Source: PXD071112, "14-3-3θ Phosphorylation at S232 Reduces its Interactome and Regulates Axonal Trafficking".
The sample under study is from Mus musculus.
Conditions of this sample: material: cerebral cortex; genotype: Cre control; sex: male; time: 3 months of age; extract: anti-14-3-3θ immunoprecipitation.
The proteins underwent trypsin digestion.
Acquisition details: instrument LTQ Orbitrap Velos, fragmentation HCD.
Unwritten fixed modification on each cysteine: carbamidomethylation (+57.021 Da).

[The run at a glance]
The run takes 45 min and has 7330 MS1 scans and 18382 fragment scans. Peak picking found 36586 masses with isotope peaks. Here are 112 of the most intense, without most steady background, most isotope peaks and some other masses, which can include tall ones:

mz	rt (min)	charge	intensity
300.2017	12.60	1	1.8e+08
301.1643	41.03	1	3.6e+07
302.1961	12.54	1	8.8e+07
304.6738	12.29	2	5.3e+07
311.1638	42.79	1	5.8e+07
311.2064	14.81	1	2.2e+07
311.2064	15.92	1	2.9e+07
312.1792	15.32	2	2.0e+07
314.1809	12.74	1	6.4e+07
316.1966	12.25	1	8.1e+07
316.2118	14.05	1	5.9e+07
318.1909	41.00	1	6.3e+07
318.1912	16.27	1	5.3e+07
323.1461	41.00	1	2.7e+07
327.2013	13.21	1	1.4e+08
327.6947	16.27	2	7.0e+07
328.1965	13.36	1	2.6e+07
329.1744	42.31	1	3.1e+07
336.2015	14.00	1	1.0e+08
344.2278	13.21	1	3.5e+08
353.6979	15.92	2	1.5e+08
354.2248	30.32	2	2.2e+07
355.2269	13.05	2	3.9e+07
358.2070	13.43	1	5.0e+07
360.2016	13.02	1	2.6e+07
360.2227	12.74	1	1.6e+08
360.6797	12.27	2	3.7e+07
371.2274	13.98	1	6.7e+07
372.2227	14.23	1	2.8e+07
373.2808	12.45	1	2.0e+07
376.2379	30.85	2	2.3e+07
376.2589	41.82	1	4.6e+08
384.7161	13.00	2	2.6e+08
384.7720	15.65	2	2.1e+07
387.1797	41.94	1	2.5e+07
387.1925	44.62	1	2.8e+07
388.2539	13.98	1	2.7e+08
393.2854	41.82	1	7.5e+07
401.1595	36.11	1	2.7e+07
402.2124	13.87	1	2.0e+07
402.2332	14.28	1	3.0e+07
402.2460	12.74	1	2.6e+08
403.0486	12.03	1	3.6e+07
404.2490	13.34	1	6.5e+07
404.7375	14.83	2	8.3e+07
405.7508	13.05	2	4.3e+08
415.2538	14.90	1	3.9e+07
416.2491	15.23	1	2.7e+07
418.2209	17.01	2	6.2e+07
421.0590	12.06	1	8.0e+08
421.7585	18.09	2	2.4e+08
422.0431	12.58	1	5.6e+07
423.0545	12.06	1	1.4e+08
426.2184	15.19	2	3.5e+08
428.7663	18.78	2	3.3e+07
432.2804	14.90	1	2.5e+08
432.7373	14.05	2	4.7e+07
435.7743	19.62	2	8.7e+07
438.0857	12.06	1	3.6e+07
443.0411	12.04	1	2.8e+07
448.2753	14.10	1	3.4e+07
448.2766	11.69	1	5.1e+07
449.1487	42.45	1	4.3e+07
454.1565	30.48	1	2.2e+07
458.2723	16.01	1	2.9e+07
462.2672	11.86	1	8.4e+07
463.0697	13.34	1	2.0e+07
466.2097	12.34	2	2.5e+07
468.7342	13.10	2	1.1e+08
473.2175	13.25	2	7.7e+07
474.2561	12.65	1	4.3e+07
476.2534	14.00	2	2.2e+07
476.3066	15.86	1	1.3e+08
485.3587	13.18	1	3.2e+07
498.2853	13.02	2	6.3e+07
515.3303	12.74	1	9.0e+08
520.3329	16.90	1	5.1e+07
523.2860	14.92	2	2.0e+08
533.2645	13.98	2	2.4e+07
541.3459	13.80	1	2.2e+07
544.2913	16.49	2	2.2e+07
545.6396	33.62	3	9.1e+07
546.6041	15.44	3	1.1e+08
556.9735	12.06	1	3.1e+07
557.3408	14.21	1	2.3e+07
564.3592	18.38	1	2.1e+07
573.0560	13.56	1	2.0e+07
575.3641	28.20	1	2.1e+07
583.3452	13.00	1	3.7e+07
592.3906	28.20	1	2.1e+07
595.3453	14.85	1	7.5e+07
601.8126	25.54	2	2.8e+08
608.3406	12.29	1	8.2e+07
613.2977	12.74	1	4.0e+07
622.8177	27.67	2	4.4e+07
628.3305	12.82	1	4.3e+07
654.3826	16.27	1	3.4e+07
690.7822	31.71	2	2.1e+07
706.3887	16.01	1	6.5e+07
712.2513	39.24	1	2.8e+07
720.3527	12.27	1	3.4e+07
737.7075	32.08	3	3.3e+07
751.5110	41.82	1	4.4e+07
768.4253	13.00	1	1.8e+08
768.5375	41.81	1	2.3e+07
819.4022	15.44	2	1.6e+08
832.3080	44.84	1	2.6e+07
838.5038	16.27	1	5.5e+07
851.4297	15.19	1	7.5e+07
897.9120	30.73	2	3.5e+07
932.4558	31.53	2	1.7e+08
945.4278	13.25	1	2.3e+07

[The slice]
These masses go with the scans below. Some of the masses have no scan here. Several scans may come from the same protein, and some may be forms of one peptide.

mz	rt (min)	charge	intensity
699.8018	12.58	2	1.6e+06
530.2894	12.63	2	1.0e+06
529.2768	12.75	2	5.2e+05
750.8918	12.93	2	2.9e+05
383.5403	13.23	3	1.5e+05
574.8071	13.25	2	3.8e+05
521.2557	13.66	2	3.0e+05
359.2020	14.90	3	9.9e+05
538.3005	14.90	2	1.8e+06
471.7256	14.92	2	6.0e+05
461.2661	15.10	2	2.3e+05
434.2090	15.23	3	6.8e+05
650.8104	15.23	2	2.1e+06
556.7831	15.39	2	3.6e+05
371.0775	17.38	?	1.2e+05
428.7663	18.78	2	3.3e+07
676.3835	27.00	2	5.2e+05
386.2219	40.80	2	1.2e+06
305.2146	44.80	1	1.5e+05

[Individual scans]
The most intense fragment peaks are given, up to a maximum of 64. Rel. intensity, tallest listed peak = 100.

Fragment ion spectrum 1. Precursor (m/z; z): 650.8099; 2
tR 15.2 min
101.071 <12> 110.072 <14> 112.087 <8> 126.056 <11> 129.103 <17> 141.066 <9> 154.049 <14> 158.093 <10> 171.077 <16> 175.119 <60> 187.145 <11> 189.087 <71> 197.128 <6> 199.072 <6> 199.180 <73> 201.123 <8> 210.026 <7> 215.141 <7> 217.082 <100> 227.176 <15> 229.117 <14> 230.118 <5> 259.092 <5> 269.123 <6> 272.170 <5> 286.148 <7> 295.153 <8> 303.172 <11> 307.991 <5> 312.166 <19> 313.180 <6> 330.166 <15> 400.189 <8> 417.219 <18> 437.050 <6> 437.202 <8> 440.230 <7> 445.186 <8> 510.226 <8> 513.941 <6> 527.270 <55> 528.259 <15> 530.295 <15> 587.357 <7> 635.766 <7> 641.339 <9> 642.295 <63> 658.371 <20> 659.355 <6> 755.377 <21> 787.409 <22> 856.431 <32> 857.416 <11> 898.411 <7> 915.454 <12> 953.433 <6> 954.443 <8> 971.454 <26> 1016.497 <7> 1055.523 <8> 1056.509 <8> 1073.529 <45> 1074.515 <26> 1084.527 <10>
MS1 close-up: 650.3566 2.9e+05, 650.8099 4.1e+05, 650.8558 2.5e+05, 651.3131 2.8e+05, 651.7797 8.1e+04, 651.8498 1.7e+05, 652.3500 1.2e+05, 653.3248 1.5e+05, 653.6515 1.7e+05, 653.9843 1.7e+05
Peak labels: b(2) 217.082, a(2) 189.087, y(5) 642.295, y(1) 175.119, y(4) 527.270, y(7) 856.431, y(8) 971.454, y(6) 755.377, b(3) 330.166, int. LD 229.117, Imm-H 110.072, Imm-Q 101.071, int. TI-28 187.145, y(1)-17 158.093, y(9) 1084.527, int. LD-28 201.123, y(8)-17 954.443, b(4) 445.186, Imm-R-17 112.087, y(2)-17 295.153, y(3) 440.230, int. TI 215.141, y(8)-18 953.433, int. TI-18 197.128, b(2)-18 199.072, int. LD 13C 230.118
Best match: SELDTIDSQHR
Match probability: 0.99
Source protein: Excitatory amino acid transporter 2 (Slc1a2, P43006)
Probably mixed in: IIGTQEQLNQR, charge 2, m/z 650.36; its peaks: b(2) 227.176, y(2) 303.172, y(3) 417.219, y(5) 658.371, y(6) 787.409, y(7) 915.454, y(9) 1073.529

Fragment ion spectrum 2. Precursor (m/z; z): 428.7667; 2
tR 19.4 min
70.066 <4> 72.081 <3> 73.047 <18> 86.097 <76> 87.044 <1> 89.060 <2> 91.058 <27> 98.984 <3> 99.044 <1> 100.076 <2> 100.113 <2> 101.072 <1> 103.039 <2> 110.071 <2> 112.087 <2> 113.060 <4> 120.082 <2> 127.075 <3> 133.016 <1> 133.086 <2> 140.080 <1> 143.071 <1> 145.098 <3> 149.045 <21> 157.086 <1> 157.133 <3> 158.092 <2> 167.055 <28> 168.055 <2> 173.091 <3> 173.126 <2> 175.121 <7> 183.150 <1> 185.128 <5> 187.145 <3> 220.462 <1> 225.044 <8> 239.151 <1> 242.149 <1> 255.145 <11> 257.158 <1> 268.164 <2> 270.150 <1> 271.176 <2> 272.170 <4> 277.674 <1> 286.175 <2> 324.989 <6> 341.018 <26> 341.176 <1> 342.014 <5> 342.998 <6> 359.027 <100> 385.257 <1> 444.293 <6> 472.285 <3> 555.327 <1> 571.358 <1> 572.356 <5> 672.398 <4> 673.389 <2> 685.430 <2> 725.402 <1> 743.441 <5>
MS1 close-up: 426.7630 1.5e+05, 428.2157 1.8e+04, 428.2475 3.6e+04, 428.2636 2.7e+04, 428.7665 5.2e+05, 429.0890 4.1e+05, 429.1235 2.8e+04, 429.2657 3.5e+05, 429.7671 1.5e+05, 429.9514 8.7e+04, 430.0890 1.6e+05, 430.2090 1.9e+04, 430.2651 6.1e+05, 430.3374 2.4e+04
Peak labels: Imm-L/I 86.097, y(2)-17 255.145, y(1) 175.121, Imm-P 70.066, y(2) 272.170, b(5) 472.285, Imm-V 72.081, int. TIA-18 268.164, Imm-R-17 112.087, int. TIA 286.175, y(1)-17 158.092, a(2) 173.126, b(4) 385.257
Best match: VTIASLPR
Match probability: 0.50
Alternatives: ALRMLPR (prob. 0.45)
The evidence is split between these peptides.
Source protein: Inositol 1,4,5-triphosphate receptor associated 2 (Irag2, Q60664), if the peptide is right

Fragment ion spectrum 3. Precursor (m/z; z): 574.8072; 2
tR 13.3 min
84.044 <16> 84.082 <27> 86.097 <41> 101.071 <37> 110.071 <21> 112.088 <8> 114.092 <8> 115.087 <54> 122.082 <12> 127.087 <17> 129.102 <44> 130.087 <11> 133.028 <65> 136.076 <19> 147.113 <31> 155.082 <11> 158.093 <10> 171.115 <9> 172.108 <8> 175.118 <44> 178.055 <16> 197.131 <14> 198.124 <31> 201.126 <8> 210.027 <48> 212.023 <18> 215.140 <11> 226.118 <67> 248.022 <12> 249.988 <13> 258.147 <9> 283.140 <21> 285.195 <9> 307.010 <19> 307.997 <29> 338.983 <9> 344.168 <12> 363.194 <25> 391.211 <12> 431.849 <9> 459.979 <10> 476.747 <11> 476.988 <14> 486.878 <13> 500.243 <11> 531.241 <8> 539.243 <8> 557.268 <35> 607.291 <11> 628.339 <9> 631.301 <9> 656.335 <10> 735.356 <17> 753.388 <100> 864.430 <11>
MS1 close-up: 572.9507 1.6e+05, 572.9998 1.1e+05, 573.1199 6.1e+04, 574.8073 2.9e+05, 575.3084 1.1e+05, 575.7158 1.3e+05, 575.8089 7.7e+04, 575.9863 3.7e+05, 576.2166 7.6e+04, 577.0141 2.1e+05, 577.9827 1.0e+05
Peak labels: y(7) 753.388, y(1)-18 129.102, Imm-L/I 86.097, Imm-Q 101.071, y(5) 557.268, y(1) 147.113, Imm-K-17 84.082, int. GPQ 283.140, Imm-H 110.071, Imm-E-18 84.044, int. PVGH 391.211, int. PVGHSE 607.291, y(4) 500.243, y(8)-17 864.430, y(1)-17 130.087, y(6) 656.335, y(2)-18 258.147, b(2) 171.115
Best match: LGPQPVGHSEK
Match probability: 0.99
Source protein: Jouberin (Ahi1, Q8K3E5)

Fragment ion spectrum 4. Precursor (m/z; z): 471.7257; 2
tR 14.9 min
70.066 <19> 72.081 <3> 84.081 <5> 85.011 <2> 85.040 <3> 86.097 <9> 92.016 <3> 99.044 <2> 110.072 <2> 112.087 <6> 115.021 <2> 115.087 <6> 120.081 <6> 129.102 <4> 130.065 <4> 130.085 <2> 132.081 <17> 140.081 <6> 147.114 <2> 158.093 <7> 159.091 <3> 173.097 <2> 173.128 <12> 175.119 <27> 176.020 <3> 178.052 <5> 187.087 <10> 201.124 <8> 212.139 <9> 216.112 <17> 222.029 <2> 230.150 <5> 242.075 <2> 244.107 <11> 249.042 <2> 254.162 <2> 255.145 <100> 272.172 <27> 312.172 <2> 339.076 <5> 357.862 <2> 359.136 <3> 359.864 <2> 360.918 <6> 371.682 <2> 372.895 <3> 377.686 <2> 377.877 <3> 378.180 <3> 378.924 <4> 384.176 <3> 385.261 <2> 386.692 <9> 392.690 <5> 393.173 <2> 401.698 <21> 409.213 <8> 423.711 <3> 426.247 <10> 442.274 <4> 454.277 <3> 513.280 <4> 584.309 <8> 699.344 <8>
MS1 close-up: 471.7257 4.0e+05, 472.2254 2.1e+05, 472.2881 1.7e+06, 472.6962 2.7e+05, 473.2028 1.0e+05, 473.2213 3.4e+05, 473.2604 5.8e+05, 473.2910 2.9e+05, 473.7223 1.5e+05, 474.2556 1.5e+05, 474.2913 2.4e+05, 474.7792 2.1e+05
Peak labels: y(2)-17 255.145, y(1) 175.119, y(2) 272.172, Imm-P 70.066, a(2) 216.112, b(2) 244.107, y(4) 426.247, y(7) 699.344, y(6) 584.309, y(1)-17 158.093, Imm-R-17 112.087, y(5) 513.280, Imm-W 159.091, b(3) 359.136, y(2)-18 254.162
Best match: GWDASPGPR
Match probability: 0.99
Source protein: Proline-rich transmembrane protein 3 (Prrt3, Q6PE13)

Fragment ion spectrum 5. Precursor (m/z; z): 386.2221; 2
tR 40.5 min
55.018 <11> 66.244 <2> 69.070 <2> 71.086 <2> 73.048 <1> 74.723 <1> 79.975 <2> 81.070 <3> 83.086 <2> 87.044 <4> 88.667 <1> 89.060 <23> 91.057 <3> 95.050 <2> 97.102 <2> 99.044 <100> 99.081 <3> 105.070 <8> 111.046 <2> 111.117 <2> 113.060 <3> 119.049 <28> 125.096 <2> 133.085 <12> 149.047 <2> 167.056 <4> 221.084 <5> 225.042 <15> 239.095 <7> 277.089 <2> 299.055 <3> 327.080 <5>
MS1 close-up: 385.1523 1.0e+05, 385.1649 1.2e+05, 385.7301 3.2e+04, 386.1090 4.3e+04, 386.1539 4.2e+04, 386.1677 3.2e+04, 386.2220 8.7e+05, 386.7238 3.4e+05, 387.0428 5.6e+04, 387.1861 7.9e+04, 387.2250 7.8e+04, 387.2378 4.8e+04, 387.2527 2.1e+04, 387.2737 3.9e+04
Peak labels: nothing assigned
Best match: unknown

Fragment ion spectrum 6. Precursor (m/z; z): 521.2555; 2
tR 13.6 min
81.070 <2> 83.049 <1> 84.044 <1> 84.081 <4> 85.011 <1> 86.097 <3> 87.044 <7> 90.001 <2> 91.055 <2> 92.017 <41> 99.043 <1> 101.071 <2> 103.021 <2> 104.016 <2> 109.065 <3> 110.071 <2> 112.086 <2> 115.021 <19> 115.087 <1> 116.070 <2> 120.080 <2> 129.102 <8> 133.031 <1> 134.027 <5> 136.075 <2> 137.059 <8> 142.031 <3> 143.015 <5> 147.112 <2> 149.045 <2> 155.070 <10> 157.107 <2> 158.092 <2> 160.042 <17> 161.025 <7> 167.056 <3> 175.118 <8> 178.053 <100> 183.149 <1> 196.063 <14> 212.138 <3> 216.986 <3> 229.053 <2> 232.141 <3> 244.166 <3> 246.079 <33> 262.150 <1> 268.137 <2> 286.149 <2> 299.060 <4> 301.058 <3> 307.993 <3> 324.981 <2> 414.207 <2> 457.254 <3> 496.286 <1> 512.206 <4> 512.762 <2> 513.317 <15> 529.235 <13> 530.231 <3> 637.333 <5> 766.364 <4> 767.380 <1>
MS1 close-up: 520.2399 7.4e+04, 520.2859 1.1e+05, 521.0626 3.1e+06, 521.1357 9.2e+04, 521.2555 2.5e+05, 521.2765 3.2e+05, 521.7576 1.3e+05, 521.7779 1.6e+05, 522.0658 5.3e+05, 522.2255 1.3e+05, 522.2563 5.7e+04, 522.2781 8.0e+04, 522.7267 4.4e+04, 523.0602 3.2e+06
Peak labels: y(1) 175.118, y(5) 637.333, y(6) 766.364, Imm-K-17 84.081, Imm-L/I 86.097, y(2) 232.141, y(4)-17 457.254, b(2)-64 212.138, y(1)-18 157.107, Imm-Y 136.075, precursor-17^2 512.762, y(1)-17 158.092, Imm-R-17 112.086, Imm-E-18 84.044, y(6) 13C 767.380
Best match: M[Oxidation]KEYLEGR
Match probability: 0.90
Source protein: SLIT-ROBO Rho GTPase-activating protein 2 (Srgap2, Q91Z67)

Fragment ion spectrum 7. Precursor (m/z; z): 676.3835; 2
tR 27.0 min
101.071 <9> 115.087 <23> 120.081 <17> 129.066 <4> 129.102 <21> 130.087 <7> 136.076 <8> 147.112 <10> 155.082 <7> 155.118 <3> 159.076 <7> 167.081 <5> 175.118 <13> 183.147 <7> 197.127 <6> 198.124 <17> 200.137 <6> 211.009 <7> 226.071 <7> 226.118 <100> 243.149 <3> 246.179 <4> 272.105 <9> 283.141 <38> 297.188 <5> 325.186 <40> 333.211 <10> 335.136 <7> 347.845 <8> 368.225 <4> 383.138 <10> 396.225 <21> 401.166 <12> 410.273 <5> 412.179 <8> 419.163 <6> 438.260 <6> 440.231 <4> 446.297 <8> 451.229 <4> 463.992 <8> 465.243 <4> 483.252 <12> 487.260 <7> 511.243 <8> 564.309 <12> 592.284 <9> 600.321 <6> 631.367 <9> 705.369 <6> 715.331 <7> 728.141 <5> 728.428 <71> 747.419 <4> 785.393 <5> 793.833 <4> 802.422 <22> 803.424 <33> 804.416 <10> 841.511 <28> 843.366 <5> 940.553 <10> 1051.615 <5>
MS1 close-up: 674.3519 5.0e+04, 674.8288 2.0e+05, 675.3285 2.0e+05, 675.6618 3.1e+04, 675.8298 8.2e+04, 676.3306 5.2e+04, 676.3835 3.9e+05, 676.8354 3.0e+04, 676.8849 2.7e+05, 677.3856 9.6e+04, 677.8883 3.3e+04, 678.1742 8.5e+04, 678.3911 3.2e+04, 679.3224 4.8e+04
Peak labels: y(7) 728.428, int. PQV 325.186, int. PGQ 283.141, y(8) 841.511, int. APQV 396.225, y(1)-18 129.102, a(5) 483.252, y(3) 333.211, y(9) 940.553, y(1) 147.112, y(6) 631.367, Imm-Q 101.071, y(4) 446.297, b(4) 412.179, b(5) 511.243, a(2) 159.076, y(1)-17 130.087, y(10)-17 1051.615, y(2) 246.179
Best match: DAPQVLPGQLSVK
Match probability: 0.99
Source protein: Regulating synaptic membrane exocytosis protein 1 (Rims1, Q99NE5)

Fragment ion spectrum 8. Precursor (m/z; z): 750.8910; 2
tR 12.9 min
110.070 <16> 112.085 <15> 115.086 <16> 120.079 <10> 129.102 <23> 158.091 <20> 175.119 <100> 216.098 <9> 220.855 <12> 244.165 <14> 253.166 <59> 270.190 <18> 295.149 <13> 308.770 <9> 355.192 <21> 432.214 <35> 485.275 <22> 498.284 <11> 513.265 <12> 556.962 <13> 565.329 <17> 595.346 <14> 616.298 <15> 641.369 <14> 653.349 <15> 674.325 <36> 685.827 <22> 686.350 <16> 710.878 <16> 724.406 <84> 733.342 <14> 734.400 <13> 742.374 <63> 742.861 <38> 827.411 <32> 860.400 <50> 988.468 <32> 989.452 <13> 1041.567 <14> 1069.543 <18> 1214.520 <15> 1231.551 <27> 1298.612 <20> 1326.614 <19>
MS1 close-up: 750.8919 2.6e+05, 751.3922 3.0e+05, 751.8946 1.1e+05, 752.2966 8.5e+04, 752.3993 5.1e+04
Peak labels: y(1) 175.119, precursor-17^2 742.374, b(2)-17 253.166, y(7) 860.400, y(5) 674.325, y(3) 432.214, y(8) 988.468, b(7) 827.411, y(10) 1231.551, y(11)-17^2 685.827, a(4) 485.275, y(1)-17 158.091, b(11) 1326.614, b(9) 1069.543, b(2) 270.190, y(10)^2 616.298, Imm-R-17 112.085, y(10)-17 1214.520, b(5) 641.369, b(4) 513.265
Best match: IRNEKGEIEQER
Match probability: 0.99
Source protein: Plasma membrane calcium-transporting ATPase 2 (Atp2b2, Q9R0K7) (or a close relative)

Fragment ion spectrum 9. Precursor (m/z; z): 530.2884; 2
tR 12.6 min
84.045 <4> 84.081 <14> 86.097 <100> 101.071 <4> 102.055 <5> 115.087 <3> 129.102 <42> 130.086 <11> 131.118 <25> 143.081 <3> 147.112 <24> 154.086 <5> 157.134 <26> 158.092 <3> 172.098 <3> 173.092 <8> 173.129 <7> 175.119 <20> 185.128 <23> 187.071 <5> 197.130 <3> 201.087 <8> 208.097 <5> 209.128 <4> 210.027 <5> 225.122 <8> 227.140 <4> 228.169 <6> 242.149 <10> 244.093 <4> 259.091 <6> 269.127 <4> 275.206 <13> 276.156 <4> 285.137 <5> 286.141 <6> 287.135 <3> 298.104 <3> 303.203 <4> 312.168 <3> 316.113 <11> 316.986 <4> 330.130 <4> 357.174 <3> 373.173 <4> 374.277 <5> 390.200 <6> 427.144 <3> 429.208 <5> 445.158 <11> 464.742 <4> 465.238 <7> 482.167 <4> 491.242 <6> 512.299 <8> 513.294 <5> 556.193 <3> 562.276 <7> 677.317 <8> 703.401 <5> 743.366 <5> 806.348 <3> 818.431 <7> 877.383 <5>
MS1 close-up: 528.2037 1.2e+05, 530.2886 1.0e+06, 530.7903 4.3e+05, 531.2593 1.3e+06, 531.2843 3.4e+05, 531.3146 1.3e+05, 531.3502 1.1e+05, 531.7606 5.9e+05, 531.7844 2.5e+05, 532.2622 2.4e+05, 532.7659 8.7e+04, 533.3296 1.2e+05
Peak labels: Imm-L/I 86.097, y(1)-18 129.102, y(1) 147.112, Imm-K-17 84.081, y(2) 275.206, int. DAEE 445.158, int. DAE 316.113, y(1)-17 130.086, b(2) 242.149, b(2)-17 225.122, y(7) 818.431, y(8)-17^2 465.238, y(3) 374.277, y(6) 703.401, Imm-E 102.055, y(8)-18^2 464.742, Imm-Q 101.071, int. AEE 330.130, Imm-E-18 84.045, int. DAE-18 298.104, b(3) 357.174
Best match: LQDAEEVKK
Match probability: 0.99
Source protein: Kinesin heavy chain isoform 5C (Kif5c, P28738)
Probably mixed in: LAAEDATNEK, charge 2, m/z 531.26; its peaks: b(2) 185.128, y(2) 276.156, y(3) 390.200, y(4) 491.242, y(5) 562.276, y(6) 677.317, y(7) 806.348, y(8) 877.383

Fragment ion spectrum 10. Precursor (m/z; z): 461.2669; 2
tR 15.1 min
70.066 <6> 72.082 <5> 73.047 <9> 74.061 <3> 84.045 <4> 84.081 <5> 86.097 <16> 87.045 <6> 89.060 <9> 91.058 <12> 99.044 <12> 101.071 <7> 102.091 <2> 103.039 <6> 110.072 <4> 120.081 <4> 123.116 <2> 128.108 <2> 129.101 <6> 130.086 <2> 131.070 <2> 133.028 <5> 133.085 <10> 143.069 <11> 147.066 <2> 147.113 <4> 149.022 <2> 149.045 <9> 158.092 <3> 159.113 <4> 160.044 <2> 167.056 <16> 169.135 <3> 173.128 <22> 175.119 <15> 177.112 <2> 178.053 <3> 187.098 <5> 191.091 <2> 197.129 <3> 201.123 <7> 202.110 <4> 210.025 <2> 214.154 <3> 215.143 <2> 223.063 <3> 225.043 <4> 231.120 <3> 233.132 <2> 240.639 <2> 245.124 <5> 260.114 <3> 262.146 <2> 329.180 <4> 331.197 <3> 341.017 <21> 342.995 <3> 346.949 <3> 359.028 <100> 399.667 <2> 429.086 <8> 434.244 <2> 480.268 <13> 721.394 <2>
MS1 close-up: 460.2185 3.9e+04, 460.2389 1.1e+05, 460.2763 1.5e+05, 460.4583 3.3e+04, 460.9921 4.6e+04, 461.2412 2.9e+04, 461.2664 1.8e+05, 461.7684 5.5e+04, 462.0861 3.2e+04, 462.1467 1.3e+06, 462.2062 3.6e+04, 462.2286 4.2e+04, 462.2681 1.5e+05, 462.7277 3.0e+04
Peak labels: a(2) 173.128, Imm-L/I 86.097, y(1) 175.119, y(4) 480.268, Imm-Q 101.071, b(2) 201.123, Imm-P 70.066, Imm-Q-17 84.045, Imm-H 110.072, b(3) 329.180, y(1)-17 158.092, y(4)^2 240.639, y(6) 721.394
Best match: SIQIPAHR
Match probability: 0.98
Source protein: DENN domain containing 4A (Dennd4a, E9Q8V6)

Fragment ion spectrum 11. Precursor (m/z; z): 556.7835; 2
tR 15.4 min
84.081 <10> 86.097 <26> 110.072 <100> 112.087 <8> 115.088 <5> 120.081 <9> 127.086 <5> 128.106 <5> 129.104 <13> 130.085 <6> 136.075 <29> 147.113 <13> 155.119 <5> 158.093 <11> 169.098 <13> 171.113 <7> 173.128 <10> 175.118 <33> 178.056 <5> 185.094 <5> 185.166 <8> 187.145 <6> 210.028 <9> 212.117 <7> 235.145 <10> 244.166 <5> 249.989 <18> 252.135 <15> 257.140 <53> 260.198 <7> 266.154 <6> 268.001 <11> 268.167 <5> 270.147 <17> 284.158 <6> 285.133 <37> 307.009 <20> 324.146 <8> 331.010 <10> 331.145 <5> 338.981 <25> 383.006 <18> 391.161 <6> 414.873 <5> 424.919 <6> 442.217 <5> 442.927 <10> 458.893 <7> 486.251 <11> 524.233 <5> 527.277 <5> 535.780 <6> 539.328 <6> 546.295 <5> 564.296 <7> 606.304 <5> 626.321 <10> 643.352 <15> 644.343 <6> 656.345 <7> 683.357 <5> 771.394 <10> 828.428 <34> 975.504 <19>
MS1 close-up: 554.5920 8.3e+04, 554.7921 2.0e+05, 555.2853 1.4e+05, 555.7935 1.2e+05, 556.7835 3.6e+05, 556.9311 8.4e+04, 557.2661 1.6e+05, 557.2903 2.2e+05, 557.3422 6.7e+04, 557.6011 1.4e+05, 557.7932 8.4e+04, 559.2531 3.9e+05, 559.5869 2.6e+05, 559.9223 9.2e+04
Peak labels: Imm-H 110.072, a(2) 257.140, b(2) 285.133, y(10) 828.428, y(1) 175.118, Imm-L/I 86.097, y(11) 975.504, y(7) 643.352, int. AP 169.098, y(1)-17 158.093, y(9) 771.394, y(7)-17 626.321, Imm-F 120.081, b(3)-18 324.146, Imm-R-17 112.087, int. GL 171.113, y(6) 546.295
Best match: HFGGAPGGLSGR
Match probability: 0.99
Source protein: Rho guanine nucleotide exchange factor 10-like protein (Arhgef10l, A2AWP8)

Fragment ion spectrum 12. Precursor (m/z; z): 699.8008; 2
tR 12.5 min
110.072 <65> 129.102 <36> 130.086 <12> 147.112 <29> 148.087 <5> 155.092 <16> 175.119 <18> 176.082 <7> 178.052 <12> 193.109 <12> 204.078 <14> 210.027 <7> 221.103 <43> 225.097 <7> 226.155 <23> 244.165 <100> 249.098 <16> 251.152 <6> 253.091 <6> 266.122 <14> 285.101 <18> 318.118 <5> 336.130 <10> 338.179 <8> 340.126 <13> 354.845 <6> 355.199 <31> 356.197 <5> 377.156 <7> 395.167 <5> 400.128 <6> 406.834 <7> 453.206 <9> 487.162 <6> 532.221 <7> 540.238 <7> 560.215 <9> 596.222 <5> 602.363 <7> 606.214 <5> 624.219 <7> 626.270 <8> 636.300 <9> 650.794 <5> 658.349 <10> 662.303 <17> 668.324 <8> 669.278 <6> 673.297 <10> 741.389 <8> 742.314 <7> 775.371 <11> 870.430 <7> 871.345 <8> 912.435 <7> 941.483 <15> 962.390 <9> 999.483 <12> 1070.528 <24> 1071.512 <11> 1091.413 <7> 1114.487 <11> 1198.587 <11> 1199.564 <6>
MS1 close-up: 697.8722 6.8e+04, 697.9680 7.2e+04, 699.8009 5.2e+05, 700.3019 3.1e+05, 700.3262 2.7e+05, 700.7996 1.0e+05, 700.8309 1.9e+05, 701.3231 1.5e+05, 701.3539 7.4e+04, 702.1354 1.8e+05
Peak labels: y(2) 244.165, Imm-H 110.072, b(2)-64 221.103, y(1)-18 129.102, y(3)-18 355.199, y(1) 147.112, y(2)-18 226.155, b(2) 285.101, y(6) 662.303, int. HDS 340.126, y(1)-17 130.086, y(9) 999.483, y(10) 1114.487, y(7) 775.371, b(6)-64 673.297, b(3)-64 336.130, int. DSHL 453.206, b(9)-64 962.390, b(5)-64 560.215, y(11)^2 626.270, int. SHL 338.179, b(5) 624.219, int. SH 225.097, y(8) 912.435, b(4) 487.162, b(3) 400.128, int. HL 251.152, int. HD 253.091, b(5)-18 606.214, y(3)-18 13C 356.197, a(5) 596.222
Best match: M[Oxidation]HDSHLSSDEPK
Match probability: 0.99
Source protein: Excitatory amino acid transporter 2 (Slc1a2, P43006)

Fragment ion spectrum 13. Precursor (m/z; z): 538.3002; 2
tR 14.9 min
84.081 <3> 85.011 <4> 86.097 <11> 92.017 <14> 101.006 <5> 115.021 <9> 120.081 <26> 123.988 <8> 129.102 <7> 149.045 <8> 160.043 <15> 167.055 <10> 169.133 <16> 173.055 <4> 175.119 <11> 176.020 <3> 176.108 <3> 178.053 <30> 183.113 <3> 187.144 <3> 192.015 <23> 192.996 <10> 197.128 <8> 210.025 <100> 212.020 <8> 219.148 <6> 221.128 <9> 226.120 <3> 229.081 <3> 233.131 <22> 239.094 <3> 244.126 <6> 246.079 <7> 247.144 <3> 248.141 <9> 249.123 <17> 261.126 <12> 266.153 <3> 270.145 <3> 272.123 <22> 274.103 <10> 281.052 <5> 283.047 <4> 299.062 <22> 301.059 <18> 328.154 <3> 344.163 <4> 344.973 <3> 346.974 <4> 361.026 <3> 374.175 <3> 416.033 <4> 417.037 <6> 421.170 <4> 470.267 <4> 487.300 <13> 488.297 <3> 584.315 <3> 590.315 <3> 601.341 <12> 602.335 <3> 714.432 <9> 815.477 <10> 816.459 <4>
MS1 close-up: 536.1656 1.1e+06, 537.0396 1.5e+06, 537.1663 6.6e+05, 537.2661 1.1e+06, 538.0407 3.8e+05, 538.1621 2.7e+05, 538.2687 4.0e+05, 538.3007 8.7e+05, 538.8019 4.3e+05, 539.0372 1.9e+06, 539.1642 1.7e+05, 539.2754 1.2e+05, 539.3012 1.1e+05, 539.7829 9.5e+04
Peak labels: a(2) 233.131, y(4) 487.300, y(5) 601.341, b(2) 261.126, Imm-L/I 86.097, y(1) 175.119, y(7) 815.477, y(6) 714.432, b(2)-64 197.128, b(3)-18 344.163, y(4)-17 470.267, y(5)-17 584.315, y(5) 13C 602.335, y(4) 13C 488.297, Imm-K-17 84.081
Best match: M[Oxidation]LTINPSKR
Match probability: 0.99
Source protein: Calcium/calmodulin-dependent protein kinase type II subunit alpha (Camk2a, P11798)

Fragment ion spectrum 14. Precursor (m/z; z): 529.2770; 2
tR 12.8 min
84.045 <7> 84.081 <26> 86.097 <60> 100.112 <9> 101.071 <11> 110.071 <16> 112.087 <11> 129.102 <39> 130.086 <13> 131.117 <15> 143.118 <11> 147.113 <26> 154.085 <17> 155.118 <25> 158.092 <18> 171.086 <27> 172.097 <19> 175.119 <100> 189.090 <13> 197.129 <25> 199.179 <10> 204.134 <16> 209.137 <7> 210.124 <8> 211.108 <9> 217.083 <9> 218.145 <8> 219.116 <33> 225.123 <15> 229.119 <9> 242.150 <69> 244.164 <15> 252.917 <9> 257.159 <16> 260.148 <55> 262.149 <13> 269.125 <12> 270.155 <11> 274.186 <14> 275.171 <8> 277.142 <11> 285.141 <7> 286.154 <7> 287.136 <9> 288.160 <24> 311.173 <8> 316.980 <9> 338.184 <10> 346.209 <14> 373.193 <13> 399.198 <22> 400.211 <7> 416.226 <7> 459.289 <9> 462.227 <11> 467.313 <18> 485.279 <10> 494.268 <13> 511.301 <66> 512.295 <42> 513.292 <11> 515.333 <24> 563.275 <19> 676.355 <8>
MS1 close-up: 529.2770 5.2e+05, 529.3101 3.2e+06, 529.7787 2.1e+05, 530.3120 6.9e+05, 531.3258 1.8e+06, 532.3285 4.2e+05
Peak labels: Imm-L/I 86.097, y(1)-18 129.102, a(2) 219.116, Imm-K-17 84.081, y(1) 147.113, y(3)-18 257.159, Imm-H 110.071, y(2) 204.134, y(4) 346.209, y(1)-17 130.086, Imm-Q 101.071, y(5) 459.289, y(3) 275.171, b(3)-64 311.173, Imm-Q-17 84.045
Best match: M[Oxidation]VQSHLAAGK
Match probability: 0.99
Source protein: Synaptotagmin-7 (Syt7, A0A498WGM0)

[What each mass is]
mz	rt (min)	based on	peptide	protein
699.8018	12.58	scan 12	M[Oxidation]HDSHLSSDEPK	Slc1a2
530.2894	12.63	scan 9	LQDAEEVKK	Kif5c
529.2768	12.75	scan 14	M[Oxidation]VQSHLAAGK	Syt7
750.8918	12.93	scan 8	IRNEKGEIEQER	Atp2b2 (or a close relative)
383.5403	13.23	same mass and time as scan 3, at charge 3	LGPQPVGHSEK	Ahi1
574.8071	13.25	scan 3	LGPQPVGHSEK	Ahi1
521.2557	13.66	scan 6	M[Oxidation]KEYLEGR	Srgap2
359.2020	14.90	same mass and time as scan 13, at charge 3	M[Oxidation]LTINPSKR	Camk2a
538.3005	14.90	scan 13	M[Oxidation]LTINPSKR	Camk2a
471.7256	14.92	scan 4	GWDASPGPR	Prrt3
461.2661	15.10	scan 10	SIQIPAHR	Dennd4a
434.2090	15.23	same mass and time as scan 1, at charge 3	SELDTIDSQHR	Slc1a2
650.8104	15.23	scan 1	SELDTIDSQHR	Slc1a2
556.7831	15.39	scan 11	HFGGAPGGLSGR	Arhgef10l
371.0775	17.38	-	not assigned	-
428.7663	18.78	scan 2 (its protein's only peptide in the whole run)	VTIASLPR (uncertain)	Irag2, if the peptide is right (rests on one peptide)
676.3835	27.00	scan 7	DAPQVLPGQLSVK	Rims1
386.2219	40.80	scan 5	not assigned	-
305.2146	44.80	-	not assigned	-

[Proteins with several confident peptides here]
- Scans 1 and 12: 2 peptides of Excitatory amino acid transporter 2 (Slc1a2, P43006). These scans cover residues 18-29 and 498-508 of its 572 residues.